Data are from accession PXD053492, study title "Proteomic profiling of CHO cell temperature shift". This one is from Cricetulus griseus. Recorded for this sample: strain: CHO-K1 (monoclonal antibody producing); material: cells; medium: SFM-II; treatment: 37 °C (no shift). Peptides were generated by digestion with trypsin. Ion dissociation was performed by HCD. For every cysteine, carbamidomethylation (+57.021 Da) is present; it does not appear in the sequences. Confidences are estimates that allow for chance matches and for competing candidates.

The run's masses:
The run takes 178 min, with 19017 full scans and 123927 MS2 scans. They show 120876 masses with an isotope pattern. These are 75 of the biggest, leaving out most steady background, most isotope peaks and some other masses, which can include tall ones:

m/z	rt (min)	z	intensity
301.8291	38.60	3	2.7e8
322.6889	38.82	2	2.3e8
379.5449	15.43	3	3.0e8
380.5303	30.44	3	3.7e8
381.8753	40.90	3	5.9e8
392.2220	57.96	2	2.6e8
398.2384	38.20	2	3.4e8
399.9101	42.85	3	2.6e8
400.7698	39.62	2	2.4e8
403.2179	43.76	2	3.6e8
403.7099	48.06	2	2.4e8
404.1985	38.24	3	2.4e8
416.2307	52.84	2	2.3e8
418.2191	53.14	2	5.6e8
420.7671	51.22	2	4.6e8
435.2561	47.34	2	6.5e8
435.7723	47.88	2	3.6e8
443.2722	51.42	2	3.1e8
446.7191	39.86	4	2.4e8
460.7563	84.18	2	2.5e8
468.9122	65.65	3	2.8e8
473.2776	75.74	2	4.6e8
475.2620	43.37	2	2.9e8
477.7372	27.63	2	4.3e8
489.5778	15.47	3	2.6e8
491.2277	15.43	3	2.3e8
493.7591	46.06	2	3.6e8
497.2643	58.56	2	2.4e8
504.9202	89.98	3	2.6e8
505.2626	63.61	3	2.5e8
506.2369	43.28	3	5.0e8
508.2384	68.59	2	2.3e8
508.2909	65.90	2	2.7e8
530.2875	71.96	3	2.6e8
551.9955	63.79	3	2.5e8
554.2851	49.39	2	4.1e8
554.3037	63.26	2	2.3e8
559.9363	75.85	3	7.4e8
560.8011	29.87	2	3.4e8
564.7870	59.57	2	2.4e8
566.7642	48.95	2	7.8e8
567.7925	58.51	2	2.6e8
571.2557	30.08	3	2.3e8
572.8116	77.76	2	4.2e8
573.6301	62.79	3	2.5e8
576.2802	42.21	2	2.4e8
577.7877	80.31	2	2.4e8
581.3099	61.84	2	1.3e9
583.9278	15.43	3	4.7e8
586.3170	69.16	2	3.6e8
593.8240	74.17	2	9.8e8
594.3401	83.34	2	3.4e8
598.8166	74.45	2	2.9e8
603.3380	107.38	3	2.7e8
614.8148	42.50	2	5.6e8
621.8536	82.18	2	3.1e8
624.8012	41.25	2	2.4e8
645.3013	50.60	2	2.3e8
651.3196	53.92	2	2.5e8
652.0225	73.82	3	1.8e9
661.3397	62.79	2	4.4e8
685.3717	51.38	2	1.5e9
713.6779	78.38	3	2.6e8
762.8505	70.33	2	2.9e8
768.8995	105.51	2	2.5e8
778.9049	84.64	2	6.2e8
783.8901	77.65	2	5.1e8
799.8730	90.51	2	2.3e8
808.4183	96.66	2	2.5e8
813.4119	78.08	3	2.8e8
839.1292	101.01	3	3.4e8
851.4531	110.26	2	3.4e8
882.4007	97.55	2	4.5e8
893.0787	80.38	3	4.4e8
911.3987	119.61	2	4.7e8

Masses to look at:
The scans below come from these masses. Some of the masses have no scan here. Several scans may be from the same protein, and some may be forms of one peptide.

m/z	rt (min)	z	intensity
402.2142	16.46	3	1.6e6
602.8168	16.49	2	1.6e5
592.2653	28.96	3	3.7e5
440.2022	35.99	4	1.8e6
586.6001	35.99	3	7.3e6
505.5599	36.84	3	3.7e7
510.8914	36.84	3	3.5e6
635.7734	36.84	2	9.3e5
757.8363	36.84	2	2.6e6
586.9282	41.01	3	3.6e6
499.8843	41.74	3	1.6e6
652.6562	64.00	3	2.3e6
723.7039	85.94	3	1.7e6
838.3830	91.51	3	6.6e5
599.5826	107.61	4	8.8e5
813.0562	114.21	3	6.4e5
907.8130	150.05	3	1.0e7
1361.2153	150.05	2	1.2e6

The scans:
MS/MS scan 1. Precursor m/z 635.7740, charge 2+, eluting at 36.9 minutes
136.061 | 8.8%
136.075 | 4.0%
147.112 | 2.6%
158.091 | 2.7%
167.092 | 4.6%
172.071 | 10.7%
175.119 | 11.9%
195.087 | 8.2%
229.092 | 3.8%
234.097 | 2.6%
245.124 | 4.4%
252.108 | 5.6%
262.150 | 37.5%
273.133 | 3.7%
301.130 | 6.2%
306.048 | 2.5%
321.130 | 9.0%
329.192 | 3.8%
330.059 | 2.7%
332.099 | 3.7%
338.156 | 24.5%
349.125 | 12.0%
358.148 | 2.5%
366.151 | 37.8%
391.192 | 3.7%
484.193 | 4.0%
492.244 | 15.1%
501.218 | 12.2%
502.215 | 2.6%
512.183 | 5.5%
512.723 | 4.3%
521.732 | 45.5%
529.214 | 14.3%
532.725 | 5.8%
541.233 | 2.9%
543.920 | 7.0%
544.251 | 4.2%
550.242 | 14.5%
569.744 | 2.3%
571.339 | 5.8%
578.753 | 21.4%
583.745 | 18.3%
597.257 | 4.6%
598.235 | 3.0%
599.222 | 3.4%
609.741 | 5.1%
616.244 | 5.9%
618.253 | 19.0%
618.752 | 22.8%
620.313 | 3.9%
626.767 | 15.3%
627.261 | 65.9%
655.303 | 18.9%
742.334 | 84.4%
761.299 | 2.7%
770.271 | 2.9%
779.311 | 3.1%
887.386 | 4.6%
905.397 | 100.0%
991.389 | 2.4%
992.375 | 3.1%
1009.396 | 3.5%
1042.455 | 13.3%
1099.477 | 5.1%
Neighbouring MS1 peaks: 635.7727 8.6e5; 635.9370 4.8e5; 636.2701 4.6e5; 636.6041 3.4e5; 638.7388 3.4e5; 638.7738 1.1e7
Peak annotations:
y1 +R	175.119
y2 +S	262.150
y3 +E	391.192
y4 +T	492.244
y5 +Y	655.303
y6 +S	742.334
y7 +Y	905.397
y8 +H	1042.455
y8^2+	521.732
y9 +G	1099.477
y9^2+	550.242
y10^2+ +G	578.753
b2 +NG	172.071
b3 +G	229.092
b4 +H	366.151
b5 +Y	529.214
b6 +S	616.244
b7 +Y	779.311
b9 +TE	1009.396
y1-NH3	158.091
y2-NH3	245.124
y7-H2O	887.386
y8-H2O^2+	512.723
y9-H2O^2+	541.233
y10-H2O^2+	569.744
b4-NH3	349.125
b5-NH3	512.183
b6-H2O	598.235
b6-NH3	599.222
b7-H2O	761.299
b9-H2O	991.389
b9-NH3	992.375
a4	338.156
a5	501.218
precursor-H2O^2+	626.767
precursor-NH3^2+	627.261
internal GH-CO	167.092
internal GH	195.087
internal GGH	252.108
internal HY-CO	273.133
internal HY	301.130
internal GHY	358.148
immonium Y	136.075
Candidate peptides:
1) NGGHYSYTESR, probability 99%
Source protein: protein deglycase (Park7, G3IEU2)

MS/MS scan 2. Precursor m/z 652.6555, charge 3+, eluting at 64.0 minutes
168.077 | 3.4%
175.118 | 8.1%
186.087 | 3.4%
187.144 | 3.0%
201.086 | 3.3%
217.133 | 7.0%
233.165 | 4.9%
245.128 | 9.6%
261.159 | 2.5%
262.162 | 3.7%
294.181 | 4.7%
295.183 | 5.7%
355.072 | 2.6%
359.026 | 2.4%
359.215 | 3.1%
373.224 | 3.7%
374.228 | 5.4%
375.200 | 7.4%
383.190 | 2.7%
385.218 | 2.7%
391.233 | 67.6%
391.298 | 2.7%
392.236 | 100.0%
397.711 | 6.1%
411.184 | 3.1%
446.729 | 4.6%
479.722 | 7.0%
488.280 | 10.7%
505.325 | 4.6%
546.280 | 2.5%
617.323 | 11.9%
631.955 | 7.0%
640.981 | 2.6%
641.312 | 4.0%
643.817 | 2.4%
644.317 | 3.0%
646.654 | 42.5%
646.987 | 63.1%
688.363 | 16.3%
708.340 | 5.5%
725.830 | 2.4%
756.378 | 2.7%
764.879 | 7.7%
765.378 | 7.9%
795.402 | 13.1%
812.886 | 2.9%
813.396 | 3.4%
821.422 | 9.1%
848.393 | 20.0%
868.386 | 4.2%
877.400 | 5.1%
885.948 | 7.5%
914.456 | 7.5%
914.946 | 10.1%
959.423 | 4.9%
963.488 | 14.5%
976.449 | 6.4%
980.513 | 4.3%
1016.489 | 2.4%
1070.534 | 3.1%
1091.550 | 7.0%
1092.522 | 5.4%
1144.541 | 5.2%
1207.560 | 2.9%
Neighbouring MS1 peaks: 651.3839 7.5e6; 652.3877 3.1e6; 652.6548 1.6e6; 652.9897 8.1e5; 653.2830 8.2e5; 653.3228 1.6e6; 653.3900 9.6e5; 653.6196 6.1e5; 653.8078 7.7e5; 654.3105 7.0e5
Peak annotations:
y1 +R	175.118
y3 +AE	375.200
y4 +I	488.280
y5 +E	617.323
y6 +A	688.363
y7 +C	848.393
y8 +Q	976.449
y10 +PA	1144.541
y12^2+ +RD	708.340
y13^2+ +L	764.879
y14^2+ +L	821.422
y15^2+ +E	885.948
y16^2+ +G	914.456
b2 +QG	186.087
b9	980.513
y8-NH3	959.423
y8-H2O^2+	479.722
b2-H2O	168.077
b4-NH3	411.184
b7-NH3	795.402
b7-H2O^2+	397.711
b8-NH3^2+	446.729
b9-NH3	963.488
b10-NH3	1091.550
b10-NH3^2+	546.280
b13-H2O^2+	725.830
precursor-H2O^3+	646.654
precursor-NH3^3+	646.987
internal AE	201.086
internal LRD	385.218
y13^2+ isotope	765.378
Candidate peptides:
1) QGELLRDPAQCAEIAER, probability 99%
Source protein: NudC domain-containing protein 1 (Nudcd1, A0A9J7GJA2)

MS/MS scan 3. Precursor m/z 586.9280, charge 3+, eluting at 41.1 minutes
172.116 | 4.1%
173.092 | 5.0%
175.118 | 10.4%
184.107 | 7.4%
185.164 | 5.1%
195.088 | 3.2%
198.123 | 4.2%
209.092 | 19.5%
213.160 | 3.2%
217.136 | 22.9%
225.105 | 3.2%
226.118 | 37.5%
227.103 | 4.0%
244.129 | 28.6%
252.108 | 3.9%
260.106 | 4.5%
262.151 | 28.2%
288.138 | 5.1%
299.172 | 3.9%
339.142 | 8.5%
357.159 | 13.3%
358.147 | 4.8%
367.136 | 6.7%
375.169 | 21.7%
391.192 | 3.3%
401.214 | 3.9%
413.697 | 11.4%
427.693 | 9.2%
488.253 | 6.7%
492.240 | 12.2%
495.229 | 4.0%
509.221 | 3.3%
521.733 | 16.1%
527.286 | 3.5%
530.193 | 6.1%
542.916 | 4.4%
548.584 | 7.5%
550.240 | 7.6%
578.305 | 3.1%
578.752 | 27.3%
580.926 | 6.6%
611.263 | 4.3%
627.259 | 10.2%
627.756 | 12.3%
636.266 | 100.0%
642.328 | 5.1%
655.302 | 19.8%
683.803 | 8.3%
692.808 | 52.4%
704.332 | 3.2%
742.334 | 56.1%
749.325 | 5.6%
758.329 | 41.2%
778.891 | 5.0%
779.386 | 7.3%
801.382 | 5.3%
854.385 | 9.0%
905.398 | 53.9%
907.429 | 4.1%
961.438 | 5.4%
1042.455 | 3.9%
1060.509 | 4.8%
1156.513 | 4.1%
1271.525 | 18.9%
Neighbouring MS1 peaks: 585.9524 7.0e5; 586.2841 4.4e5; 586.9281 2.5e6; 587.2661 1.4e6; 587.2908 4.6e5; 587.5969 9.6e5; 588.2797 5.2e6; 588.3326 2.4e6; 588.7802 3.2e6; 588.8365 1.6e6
Relative to scan 1, the neutral mass is about 488.23 Da heavier. Shared peaks include scan 1's y4, y5, y6, y7, y8, y8^2+, y9^2+ and y10^2+. Shifted by that mass: that scan's b4 to 854.385 (b8 here).
Peak annotations:
y1 +R	175.118
y2 +S	262.151
y3 +E	391.192
y4 +T	492.240
y5 +Y	655.302
y6 +S	742.334
y7 +Y	905.398
y8 +H	1042.455
y8^2+	521.733
y9^2+ +G	550.240
y10^2+ +G	578.752
y11 +N[+0.9840]	1271.525
y11^2+	636.266
y12^2+ +I	692.808
y13^2+ +M	758.329
y14^3+ +K	548.584
b2 +DK	244.129
b3 +M	375.169
b4 +I	488.253
b8	854.385
b8^2+	427.693
b9^2+ +Y	509.221
y11-H2O^2+	627.259
y11-NH3^2+	627.756
y12-H2O^2+	683.803
b2-H2O	226.118
b2-NH3	227.103
b3-H2O	357.159
precursor-H2O^3+	580.926
internal GH	195.088
internal GGH	252.108
internal GHY	358.147
internal N[+0.9840]GGH	367.136
Candidate peptides:
1) DKMIN[+0.9840]GGHYSYTESR, probability 99%
Source protein: protein deglycase (Park7, G3IEU2)

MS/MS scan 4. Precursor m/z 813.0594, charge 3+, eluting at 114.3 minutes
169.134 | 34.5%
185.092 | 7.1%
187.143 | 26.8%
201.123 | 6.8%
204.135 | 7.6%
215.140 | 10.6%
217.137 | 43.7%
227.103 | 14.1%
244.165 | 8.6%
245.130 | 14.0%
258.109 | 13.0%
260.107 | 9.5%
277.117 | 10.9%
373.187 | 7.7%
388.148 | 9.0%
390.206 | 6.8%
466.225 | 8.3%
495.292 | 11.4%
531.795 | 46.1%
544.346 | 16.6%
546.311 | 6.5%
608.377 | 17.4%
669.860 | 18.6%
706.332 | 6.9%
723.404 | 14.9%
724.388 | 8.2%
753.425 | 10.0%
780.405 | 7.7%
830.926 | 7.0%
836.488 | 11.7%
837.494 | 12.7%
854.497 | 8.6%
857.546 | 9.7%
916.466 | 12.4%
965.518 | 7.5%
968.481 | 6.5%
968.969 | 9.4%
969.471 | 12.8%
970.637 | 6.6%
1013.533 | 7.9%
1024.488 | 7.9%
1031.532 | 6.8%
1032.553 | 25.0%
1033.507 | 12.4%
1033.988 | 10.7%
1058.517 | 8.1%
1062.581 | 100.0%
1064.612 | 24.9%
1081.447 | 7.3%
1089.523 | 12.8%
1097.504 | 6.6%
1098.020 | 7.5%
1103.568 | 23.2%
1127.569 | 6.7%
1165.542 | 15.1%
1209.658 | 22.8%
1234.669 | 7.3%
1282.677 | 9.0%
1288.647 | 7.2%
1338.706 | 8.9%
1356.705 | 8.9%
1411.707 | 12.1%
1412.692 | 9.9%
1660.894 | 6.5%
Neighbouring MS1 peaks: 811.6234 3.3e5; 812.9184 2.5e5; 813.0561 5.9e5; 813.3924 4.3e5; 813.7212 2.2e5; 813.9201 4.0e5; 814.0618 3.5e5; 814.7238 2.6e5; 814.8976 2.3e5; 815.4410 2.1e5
Peak annotations:
y4	495.292
y5 +L	608.377
y6 +D	723.404
y7 +I	836.488
y8 +E	965.518
y9 +P	1062.581
y9^2+	531.795
y10 +F	1209.658
y11 +F	1356.705
y16^2+	968.481
b2 +IM	245.130
b3 +Q	373.187
b9	1081.447
y11-H2O	1338.706
y11-H2O^2+	669.860
y17-NH3^2+	1024.488
a2	217.137
internal PE	227.103
internal QE	258.109
internal MQ	260.107
internal EF	277.117
Candidate peptides:
1) IMQEFESDTFFPEIDLGKYK, probability 75%
2) another sequence or form, probability 25%

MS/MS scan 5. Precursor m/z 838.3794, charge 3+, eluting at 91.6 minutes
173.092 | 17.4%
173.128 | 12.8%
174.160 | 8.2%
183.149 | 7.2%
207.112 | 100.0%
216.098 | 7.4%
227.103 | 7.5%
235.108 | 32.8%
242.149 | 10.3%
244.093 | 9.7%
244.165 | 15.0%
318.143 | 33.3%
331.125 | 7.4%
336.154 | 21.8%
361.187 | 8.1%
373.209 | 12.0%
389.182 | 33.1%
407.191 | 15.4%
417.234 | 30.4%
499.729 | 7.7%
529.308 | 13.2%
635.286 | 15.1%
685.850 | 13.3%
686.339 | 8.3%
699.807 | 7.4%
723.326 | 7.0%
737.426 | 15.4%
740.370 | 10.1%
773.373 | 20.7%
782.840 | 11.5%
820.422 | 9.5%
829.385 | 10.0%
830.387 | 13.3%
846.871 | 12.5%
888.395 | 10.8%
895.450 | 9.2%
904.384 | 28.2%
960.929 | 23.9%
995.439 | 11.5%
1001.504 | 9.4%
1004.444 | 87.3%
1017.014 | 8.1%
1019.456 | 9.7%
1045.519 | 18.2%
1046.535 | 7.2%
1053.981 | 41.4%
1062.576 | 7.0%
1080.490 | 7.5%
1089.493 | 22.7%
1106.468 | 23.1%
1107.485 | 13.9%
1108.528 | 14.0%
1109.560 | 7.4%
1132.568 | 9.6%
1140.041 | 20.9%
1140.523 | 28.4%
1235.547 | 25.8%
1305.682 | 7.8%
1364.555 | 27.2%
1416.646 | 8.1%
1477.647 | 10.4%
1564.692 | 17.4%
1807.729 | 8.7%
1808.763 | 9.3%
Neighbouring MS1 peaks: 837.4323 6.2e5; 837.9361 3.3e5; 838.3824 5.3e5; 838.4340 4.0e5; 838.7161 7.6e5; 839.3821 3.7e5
Peak annotations:
y3 +PEK	373.209
y4 +R	529.308
y6 +ED	773.373
y7 +D	888.395
y8 +M	1019.456
y9 +S	1106.468
y11 +EE	1364.555
y12 +L	1477.647
y13 +S	1564.692
y13^2+	782.840
y14^2+ +Q	846.871
y15^2+ +D	904.384
y16^2+ +I	960.929
y17^2+ +S	1004.444
y18^2+ +V	1053.981
y19^2+ +A	1089.493
b2 +SF	235.108
b3 +T	336.154
b4 +A	407.191
y17-H2O^2+	995.439
y19-H2O^2+	1080.490
b3-H2O	318.143
b4-H2O	389.182
b11-NH3	1132.568
a2	207.112
internal TA	173.092
internal QS	216.098
internal PE	227.103
internal DQ	244.093
internal DQS	331.125
Candidate peptides:
1) SFTAVSIDQSLEESMDEDRPEK, probability 99%
Source protein: NudC domain-containing protein 1 (Nudcd1, A0A9J7GJA2)

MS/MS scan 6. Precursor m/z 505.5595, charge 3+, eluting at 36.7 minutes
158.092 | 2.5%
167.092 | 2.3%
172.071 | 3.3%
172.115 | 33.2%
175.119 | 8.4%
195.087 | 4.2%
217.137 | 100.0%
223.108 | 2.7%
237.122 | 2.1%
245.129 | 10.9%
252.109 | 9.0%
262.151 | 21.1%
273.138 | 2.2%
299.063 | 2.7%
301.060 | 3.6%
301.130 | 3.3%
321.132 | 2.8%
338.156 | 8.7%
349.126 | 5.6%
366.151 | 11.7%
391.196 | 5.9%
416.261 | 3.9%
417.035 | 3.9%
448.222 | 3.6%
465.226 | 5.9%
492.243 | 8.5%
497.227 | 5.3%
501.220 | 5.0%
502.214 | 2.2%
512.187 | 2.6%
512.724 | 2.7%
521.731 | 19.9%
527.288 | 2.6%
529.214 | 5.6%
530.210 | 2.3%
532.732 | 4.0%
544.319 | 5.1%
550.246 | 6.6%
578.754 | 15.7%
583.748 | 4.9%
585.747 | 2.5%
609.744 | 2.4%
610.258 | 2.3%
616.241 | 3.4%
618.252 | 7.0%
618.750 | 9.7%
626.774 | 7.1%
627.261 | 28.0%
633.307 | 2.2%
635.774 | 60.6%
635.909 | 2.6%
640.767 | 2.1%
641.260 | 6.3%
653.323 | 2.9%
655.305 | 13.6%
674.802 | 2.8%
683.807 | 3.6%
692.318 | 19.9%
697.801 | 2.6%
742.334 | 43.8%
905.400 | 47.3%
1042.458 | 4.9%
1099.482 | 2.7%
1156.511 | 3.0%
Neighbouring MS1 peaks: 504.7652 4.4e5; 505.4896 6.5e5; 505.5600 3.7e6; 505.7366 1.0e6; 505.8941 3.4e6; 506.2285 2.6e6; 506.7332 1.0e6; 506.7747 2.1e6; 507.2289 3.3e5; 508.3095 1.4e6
Compared with scan 1, the neutral mass is about 244.12 Da heavier. Recurring here: that scan's y5, y6, y7, y8, y8^2+, y9, y9^2+ and y10^2+.
Peak annotations:
y1 +R	175.119
y2 +S	262.151
y3 +E	391.196
y4 +T	492.243
y5 +Y	655.305
y6 +S	742.334
y7 +Y	905.400
y8 +H	1042.458
y8^2+	521.731
y9 +G	1099.482
y9^2+	550.246
y10 +G	1156.511
y10^2+	578.754
y11^2+ +N	635.774
y12^2+ +I	692.318
b2 +MI	245.129
b11^2+	627.261
y1-NH3	158.092
y8-H2O^2+	512.724
y11-H2O^2+	626.774
y12-NH3^2+	683.807
b11-H2O^2+	618.252
b11-NH3^2+	618.750
a2	217.137
internal GH-CO	167.092
internal NG	172.071
internal GH	195.087
internal GGH	252.109
internal HY	301.130
internal NGGH	366.151
Candidate peptides:
1) MINGGHYSYTESR, probability 99%
Source protein: protein deglycase (Park7, G3IEU2)

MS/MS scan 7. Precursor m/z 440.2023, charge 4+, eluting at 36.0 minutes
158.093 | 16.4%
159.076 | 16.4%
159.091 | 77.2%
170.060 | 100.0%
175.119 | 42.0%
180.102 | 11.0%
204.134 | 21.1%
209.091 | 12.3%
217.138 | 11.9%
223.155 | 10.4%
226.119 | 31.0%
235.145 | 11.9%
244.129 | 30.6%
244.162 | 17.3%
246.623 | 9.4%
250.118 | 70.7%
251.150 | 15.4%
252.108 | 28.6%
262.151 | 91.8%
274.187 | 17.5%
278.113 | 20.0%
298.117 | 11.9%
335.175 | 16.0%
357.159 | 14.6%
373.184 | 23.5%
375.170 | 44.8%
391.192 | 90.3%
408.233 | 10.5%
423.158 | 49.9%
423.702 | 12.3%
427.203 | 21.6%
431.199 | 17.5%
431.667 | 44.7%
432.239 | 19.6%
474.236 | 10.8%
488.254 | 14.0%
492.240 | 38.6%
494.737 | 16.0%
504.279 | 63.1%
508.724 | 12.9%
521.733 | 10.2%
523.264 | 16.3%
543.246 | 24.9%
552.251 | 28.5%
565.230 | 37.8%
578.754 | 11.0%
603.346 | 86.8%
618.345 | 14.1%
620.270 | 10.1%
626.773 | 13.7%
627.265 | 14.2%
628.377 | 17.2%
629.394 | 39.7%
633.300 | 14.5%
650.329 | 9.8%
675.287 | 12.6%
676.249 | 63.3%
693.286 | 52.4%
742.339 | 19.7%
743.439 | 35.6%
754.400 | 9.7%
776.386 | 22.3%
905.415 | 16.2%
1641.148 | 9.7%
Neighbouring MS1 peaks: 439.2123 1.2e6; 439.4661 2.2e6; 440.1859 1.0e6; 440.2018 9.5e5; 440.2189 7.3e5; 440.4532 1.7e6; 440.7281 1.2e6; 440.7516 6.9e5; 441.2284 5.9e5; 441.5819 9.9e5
Against scan 3, this peptide measures about 0.98 Da lighter. The peaks in common include that scan's b4, y1, y2, y3, y4, y6, y8^2+ and y10^2+. Moved by the same mass, divided by the ion's charge: scan 3's b8^2+ to 427.203.
Peak annotations:
y1 +R	175.119
y2 +S	262.151
y3 +E	391.192
y4 +T	492.240
y4^2+	246.623
y6 +SY	742.339
y8^2+ +HY	521.733
y10^2+ +GG	578.754
b2 +DK	244.129
b3 +M	375.170
b4 +I	488.254
b8^2+	427.203
b10^2+ +YS	552.251
y1-NH3	158.093
y3-H2O	373.184
y4-H2O	474.236
y11-H2O^2+	626.773
y11-NH3^2+	627.265
b2-H2O	226.119
b3-H2O	357.159
b10-H2O^2+	543.246
internal GGH	252.108
Candidate peptides:
1) DKMINGGHYSYTESR, probability 99%
Source protein: protein deglycase (Park7, G3IEU2)

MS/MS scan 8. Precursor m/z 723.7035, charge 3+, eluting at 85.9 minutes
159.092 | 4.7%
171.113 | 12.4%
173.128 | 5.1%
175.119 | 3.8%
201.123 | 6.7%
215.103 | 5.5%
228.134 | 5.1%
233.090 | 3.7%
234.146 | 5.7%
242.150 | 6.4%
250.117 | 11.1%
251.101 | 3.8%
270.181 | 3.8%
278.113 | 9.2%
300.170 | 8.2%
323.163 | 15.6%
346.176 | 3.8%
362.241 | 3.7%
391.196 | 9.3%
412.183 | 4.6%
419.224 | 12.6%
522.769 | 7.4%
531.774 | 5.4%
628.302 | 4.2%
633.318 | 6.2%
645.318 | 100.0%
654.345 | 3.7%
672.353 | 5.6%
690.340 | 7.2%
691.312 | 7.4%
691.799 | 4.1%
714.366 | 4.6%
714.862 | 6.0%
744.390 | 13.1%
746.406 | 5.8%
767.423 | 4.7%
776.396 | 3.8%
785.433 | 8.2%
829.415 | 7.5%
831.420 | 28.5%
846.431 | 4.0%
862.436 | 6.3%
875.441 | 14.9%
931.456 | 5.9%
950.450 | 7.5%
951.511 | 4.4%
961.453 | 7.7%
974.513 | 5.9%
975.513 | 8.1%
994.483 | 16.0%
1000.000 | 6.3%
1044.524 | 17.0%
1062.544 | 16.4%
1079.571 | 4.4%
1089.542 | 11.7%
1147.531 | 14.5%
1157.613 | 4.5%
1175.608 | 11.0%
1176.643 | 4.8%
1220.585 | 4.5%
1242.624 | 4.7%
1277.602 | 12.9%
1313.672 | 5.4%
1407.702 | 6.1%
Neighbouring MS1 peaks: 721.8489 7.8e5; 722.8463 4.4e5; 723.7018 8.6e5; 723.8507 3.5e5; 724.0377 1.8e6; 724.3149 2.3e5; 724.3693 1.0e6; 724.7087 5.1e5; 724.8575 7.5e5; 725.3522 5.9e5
Peak annotations:
y2 +SK	234.146
y4 +GQ	419.224
y6 +PE	645.318
y6^2+	323.163
y7 +V	744.390
y8 +S	831.420
y9 +Y	994.483
y12^2+ +LSL	654.345
b2 +NY	278.113
b3 +I	391.196
b7	862.436
b8 +L	975.513
b9 +S	1062.544
b9^2+	531.774
b9-H2O^2+	522.769
b10-H2O	1157.613
b12-H2O	1407.702
a2	250.117
internal LS-CO	173.128
internal LS	201.123
internal VD	215.103
internal YS-H2O	233.090
internal YS	251.101
internal PEGQ	412.183
Candidate peptides:
1) NYIKVDELSLYSVPEGQSK, probability 99%
Source protein: MICOS complex subunit (Apoo, A0A9J7K228)
Apparently also in the isolation window: VAGMDVELTVEER/2 at m/z 724.35, with b2 171.113, y1 175.119, b3 228.134, y5 633.318, y6 746.406, y7 875.441, y8 974.513, y9 1089.542, y10 1220.585, y11 1277.602

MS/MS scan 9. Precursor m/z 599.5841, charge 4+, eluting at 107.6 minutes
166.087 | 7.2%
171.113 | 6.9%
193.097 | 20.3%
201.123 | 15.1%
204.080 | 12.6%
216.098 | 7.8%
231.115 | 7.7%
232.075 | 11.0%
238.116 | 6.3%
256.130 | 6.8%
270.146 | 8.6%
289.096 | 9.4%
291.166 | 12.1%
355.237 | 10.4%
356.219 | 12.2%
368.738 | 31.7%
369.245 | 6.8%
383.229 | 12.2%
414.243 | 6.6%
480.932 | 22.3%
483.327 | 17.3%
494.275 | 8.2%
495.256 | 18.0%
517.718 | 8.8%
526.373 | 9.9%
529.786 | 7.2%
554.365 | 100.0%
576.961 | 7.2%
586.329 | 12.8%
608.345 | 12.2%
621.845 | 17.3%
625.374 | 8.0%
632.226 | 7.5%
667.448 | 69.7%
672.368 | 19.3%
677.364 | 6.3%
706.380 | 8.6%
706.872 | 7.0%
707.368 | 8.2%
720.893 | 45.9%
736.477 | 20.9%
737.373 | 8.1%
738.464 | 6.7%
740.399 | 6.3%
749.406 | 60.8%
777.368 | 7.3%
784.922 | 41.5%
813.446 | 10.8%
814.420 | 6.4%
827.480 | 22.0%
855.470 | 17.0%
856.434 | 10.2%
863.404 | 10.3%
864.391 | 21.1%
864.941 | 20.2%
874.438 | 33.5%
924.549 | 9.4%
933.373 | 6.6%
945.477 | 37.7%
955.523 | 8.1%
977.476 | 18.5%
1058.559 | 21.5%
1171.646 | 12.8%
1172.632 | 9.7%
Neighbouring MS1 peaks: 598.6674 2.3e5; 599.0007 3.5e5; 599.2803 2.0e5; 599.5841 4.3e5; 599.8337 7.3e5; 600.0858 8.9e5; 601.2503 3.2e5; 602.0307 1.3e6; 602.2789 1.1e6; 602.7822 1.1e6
Peak annotations:
y3 +GSK	291.166
y5 +GF	495.256
y6 +I	608.345
y8 +HE	874.438
y9 +A	945.477
y10 +L	1058.559
y10^2+	529.786
y11 +L	1171.646
y11^2+	586.329
y12^2+ +A	621.845
y13^2+ +T	672.368
y14^2+ +P	720.893
y14^3+	480.932
y15^2+ +G	749.406
y16^2+ +A	784.922
y17^2+ +C	864.941
y17^3+	576.961
b5	483.327
b6 +A	554.365
b7 +I	667.448
b8 +C	827.480
b8^2+	414.243
y8-H2O	856.434
y15-H2O^2+	740.399
a6	526.373
internal GL	171.113
internal CA-CO	204.080
internal CA	232.075
internal GPT-H2O	238.116
internal GPT	256.130
internal PTA	270.146
internal CAG	289.096
internal PTAL	383.229
Candidate peptides:
1) KGLIAAICAGPTALLAHEIGFGSK, probability 99%
Source protein: protein deglycase (Park7, G3IEU2)

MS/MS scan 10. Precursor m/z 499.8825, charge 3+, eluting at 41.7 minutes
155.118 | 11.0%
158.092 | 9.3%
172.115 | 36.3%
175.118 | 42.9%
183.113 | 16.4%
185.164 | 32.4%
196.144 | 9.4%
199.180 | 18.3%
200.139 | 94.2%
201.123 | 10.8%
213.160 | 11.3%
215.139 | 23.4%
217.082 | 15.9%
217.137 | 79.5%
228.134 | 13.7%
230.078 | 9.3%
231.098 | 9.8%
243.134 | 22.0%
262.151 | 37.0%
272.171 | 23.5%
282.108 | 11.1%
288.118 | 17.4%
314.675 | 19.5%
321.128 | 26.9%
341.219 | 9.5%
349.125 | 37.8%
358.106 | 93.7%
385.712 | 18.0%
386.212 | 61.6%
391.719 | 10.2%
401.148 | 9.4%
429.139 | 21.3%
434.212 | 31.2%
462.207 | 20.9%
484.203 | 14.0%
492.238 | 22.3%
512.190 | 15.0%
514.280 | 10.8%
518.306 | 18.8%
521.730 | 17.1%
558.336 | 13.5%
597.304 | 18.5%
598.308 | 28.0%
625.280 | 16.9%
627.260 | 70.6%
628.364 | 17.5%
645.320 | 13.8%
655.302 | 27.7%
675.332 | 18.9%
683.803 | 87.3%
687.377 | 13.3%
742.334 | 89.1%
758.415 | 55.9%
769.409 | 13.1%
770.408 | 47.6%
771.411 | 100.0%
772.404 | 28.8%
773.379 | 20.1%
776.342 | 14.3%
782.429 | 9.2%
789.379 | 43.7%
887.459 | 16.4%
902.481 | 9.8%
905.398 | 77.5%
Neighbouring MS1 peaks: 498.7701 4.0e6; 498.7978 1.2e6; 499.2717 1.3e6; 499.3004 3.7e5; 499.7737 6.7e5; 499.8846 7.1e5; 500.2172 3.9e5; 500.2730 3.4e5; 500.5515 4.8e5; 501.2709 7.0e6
Relative to scan 6, the neutral mass is about 17.03 Da lighter. The peaks in common include scan 6's y1, y2, y4, y5, y6, y7 and y8^2+. Shifted by that mass, divided by the ion's charge: that scan's y11^2+ to 627.260, y12^2+ to 683.803.
Peak annotations:
y1 +R	175.118
y2 +S	262.151
y4 +TE	492.238
y5 +Y	655.302
y6 +S	742.334
y7 +Y	905.398
y8^2+ +H	521.730
y11^2+ +N[-17.0265]GG	627.260
y12^2+ +I	683.803
y1-NH3	158.092
a2	217.137
internal N[-17.0265]GGH	349.125
Candidate peptides:
1) MIN[-17.0265]GGHYSYTESR, probability 70%
2) another sequence or form, probability 30%
Source protein: protein deglycase (Park7, G3IEU2), if the peptide is right

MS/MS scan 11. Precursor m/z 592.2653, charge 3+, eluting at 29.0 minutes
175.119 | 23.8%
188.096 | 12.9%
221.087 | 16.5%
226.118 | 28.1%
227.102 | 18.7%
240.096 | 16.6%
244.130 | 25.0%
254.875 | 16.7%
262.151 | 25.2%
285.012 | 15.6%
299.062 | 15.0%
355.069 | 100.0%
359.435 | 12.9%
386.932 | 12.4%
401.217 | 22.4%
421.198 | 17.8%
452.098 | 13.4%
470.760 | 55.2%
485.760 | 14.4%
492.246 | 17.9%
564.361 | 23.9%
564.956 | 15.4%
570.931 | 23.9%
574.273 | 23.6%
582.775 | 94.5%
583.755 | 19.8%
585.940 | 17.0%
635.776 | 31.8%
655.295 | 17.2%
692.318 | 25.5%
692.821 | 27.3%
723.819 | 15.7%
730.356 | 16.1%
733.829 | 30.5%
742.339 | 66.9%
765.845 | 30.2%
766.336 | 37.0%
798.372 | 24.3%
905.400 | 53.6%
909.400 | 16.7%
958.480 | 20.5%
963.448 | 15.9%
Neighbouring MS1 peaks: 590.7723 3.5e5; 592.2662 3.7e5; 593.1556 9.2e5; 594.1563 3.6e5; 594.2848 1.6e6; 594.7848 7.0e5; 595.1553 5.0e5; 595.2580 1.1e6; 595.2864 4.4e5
Peak annotations:
y1 +R	175.119
y2 +S	262.151
y4 +TE	492.246
y5 +Y	655.295
y6 +S	742.339
y7 +Y	905.400
y11^2+	635.776
y12^2+ +I	692.318
y13^2+ +M[+15.9949]	765.845
b2 +DK	244.130
b2-H2O	226.118
b2-NH3	227.102
precursor-H2O^3+	585.940
y12^2+ isotope	692.821
Candidate peptides:
1) DKM[+15.9949]INGGHYSYTESR picked at isotope +1, probability 99%
Source protein: protein deglycase (Park7, G3IEU2)

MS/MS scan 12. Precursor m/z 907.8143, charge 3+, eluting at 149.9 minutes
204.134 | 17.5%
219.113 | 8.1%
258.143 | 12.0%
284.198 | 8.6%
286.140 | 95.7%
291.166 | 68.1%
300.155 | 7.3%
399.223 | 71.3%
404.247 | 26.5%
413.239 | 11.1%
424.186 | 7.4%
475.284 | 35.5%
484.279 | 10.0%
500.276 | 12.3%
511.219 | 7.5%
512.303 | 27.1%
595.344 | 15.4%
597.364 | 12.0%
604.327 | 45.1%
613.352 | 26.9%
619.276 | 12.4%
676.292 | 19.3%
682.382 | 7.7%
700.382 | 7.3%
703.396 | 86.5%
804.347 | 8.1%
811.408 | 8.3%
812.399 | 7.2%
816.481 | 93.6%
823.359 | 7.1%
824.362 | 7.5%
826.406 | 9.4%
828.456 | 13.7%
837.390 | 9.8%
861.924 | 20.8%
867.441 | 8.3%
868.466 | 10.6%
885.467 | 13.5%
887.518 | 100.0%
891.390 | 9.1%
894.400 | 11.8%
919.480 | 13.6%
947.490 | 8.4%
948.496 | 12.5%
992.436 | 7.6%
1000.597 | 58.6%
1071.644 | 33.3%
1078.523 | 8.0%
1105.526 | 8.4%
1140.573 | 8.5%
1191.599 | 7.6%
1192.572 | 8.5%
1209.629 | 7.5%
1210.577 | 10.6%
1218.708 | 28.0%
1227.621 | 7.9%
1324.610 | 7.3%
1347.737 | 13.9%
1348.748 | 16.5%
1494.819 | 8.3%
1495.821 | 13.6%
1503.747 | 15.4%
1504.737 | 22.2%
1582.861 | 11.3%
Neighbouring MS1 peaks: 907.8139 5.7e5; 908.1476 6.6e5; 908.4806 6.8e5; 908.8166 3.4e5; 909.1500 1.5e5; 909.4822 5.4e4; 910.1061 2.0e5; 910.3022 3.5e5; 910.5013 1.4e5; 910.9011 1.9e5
Peak annotations:
y2 +GK	204.134
y3 +S	291.166
y4 +L	404.247
y5 +A	475.284
y6 +E	604.327
y7 +V	703.396
y8 +I	816.481
y9 +A	887.518
y10 +L	1000.597
y11 +A	1071.644
y12 +F	1218.708
y13 +E	1347.737
y14 +F	1494.819
y19^2+	947.490
b3 +DGL	286.140
b4 +I	399.223
b5 +L	512.303
b6 +T	613.352
b7 +S	700.382
b8 +Q	828.456
b9 +G	885.467
b12 +PGT	1140.573
b13 +S	1227.621
b15 +FE	1503.747
b6-H2O	595.344
b7-H2O	682.382
b8-NH3	811.408
b9-H2O	867.441
b13-H2O	1209.629
b13-NH3	1210.577
a3	258.143
internal FA	219.113
internal GLI	284.198
internal VEA	300.155
internal AIVE	413.239
internal FEF	424.186
internal SFEF	511.219
y13 isotope	1348.748
y14 isotope	1495.821
Candidate peptides:
1) DGLILTSQGPGTSFEFALAIVEALSGK, probability 99%
Source protein: protein deglycase (Park7, G3IEU2)

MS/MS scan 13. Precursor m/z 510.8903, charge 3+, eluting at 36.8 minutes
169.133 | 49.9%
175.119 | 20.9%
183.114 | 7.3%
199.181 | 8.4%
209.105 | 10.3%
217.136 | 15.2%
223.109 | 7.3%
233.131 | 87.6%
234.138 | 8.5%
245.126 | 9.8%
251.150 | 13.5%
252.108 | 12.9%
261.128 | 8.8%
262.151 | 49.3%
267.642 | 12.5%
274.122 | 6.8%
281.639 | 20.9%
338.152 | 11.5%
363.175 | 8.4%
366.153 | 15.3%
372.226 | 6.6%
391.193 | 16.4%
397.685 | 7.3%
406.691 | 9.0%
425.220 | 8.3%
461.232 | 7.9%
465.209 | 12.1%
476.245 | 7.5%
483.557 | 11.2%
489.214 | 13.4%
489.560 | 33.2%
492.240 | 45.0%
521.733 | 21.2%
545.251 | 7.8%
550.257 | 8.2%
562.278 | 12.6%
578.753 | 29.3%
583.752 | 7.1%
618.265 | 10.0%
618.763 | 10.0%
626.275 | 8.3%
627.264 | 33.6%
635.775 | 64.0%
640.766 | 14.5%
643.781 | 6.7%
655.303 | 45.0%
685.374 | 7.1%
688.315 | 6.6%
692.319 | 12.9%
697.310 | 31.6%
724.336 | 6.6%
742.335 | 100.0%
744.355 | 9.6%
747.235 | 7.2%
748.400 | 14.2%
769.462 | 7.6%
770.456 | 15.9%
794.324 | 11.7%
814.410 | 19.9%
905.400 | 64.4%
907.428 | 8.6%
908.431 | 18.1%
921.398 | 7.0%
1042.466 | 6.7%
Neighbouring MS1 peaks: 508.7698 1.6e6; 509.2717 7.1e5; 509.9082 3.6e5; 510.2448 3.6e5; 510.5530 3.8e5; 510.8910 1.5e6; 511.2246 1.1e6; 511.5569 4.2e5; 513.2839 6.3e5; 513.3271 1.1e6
Relative to scan 6, the neutral mass is about 15.99 Da heavier. Recurring here: that scan's y5, y6, y7, y8, y8^2+, y10^2+, y11^2+ and y12^2+. Shifted by that mass: scan 6's b2 to 261.128.
Peak annotations:
y1 +R	175.119
y2 +S	262.151
y3 +E	391.193
y4 +T	492.240
y5 +Y	655.303
y6 +S	742.335
y7 +Y	905.400
y8 +H	1042.466
y8^2+	521.733
y10^2+ +GG	578.753
y11^2+ +N	635.775
y12^2+ +I	692.319
b2 +M[+15.9949]I	261.128
b5 +NGG	489.214
b6 +H	626.275
y2-NH3	245.126
y11-NH3^2+	627.264
a2	233.131
precursor-CH4SO^3+	489.560
internal GGH	252.108
internal NGGH	366.153
Candidate peptides:
1) M[+15.9949]INGGHYSYTESR, probability 99%
Source protein: protein deglycase (Park7, G3IEU2)

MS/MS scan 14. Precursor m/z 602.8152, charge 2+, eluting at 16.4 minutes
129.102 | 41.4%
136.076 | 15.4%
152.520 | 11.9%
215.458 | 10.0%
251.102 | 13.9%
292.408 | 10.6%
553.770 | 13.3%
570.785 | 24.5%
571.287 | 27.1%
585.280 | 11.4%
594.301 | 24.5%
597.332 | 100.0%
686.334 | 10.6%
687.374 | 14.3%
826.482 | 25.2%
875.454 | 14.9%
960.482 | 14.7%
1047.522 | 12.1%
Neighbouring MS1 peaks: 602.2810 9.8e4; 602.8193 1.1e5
Peak annotations:
y5	597.332
y7 +TK	826.482
b2 +YS	251.102
precursor-NH3^2+	594.301
immonium Y	136.076
Candidate peptides:
1) YSQTKPPVER, probability 90%
Source protein: MICOS complex subunit (Apoo, A0A9J7K228)

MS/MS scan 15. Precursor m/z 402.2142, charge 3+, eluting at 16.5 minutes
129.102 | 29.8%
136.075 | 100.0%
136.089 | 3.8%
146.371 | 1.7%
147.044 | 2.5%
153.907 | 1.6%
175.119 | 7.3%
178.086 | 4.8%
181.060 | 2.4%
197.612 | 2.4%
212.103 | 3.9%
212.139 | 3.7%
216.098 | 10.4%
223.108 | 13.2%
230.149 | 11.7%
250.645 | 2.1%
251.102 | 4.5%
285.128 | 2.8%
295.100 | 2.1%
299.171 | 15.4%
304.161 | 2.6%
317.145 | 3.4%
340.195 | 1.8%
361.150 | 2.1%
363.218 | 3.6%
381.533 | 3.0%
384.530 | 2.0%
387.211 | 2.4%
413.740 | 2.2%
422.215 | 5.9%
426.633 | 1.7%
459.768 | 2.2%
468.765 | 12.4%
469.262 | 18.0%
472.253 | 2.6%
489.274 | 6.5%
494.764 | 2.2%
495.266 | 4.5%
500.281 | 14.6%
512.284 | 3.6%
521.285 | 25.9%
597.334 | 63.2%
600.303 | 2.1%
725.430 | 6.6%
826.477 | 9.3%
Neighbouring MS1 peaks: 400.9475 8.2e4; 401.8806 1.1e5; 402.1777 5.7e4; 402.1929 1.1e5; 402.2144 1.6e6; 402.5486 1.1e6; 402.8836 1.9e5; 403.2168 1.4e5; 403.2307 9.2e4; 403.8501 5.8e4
The same neutral mass as scan 14, at another charge and at about the same time. The peaks in common include scan 14's b2, y5 and y7.
Peak annotations:
y1 +R	175.119
y2 +E	304.161
y4 +PV	500.281
y4^2+	250.645
y5 +P	597.334
y5^2+	299.171
y6 +K	725.430
y6^2+	363.218
y7 +T	826.477
y7^2+	413.740
y9^2+ +SQ	521.285
b2 +YS	251.102
y8-H2O^2+	468.765
y8-NH3^2+	469.262
y9-H2O^2+	512.284
b3-H2O	361.150
a2	223.108
internal TK-H2O	212.139
internal SQ	216.098
internal TK	230.149
internal SQT	317.145
immonium Y	136.075
Candidate peptides:
1) YSQTKPPVER, probability 99%
Source protein: MICOS complex subunit (Apoo, A0A9J7K228)

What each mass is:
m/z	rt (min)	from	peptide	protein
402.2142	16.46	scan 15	YSQTKPPVER	Apoo
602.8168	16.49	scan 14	YSQTKPPVER	Apoo
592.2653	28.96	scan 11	DKM[+15.9949]INGGHYSYTESR picked at isotope +1	Park7
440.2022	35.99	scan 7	DKMINGGHYSYTESR	Park7
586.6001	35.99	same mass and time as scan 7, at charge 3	DKMINGGHYSYTESR	Park7
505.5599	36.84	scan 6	MINGGHYSYTESR	Park7
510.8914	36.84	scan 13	M[+15.9949]INGGHYSYTESR	Park7
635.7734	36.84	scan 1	NGGHYSYTESR	Park7
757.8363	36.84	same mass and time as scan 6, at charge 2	MINGGHYSYTESR	Park7
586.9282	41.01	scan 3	DKMIN[+0.9840]GGHYSYTESR	Park7
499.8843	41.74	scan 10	MIN[-17.0265]GGHYSYTESR (uncertain)	Park7, if the peptide is right
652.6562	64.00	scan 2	QGELLRDPAQCAEIAER	Nudcd1
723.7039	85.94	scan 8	NYIKVDELSLYSVPEGQSK	Apoo
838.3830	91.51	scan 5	SFTAVSIDQSLEESMDEDRPEK	Nudcd1
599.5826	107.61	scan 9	KGLIAAICAGPTALLAHEIGFGSK	Park7
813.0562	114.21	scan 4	IMQEFESDTFFPEIDLGKYK (uncertain)	-
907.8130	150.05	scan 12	DGLILTSQGPGTSFEFALAIVEALSGK	Park7
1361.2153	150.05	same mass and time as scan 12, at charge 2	DGLILTSQGPGTSFEFALAIVEALSGK	Park7

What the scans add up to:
- Scans 1, 3, 6, 7, 9, 11, 12 and 13: 5 peptides of protein deglycase (Park7, G3IEU2). These scans cover residues 99-122, 131-145 and 149-175 of its 189 residues. Scan 10 may belong here too.
- Scans 2 and 5: 2 peptides of NudC domain-containing protein 1 (Nudcd1, A0A9J7GJA2). These scans cover residues 249-270 and 365-381 of its 582 residues.
- Scans 8, 14 and 15: 2 peptides of MICOS complex subunit (Apoo, A0A9J7K228). These scans cover residues 78-96 and 127-136 of its 243 residues.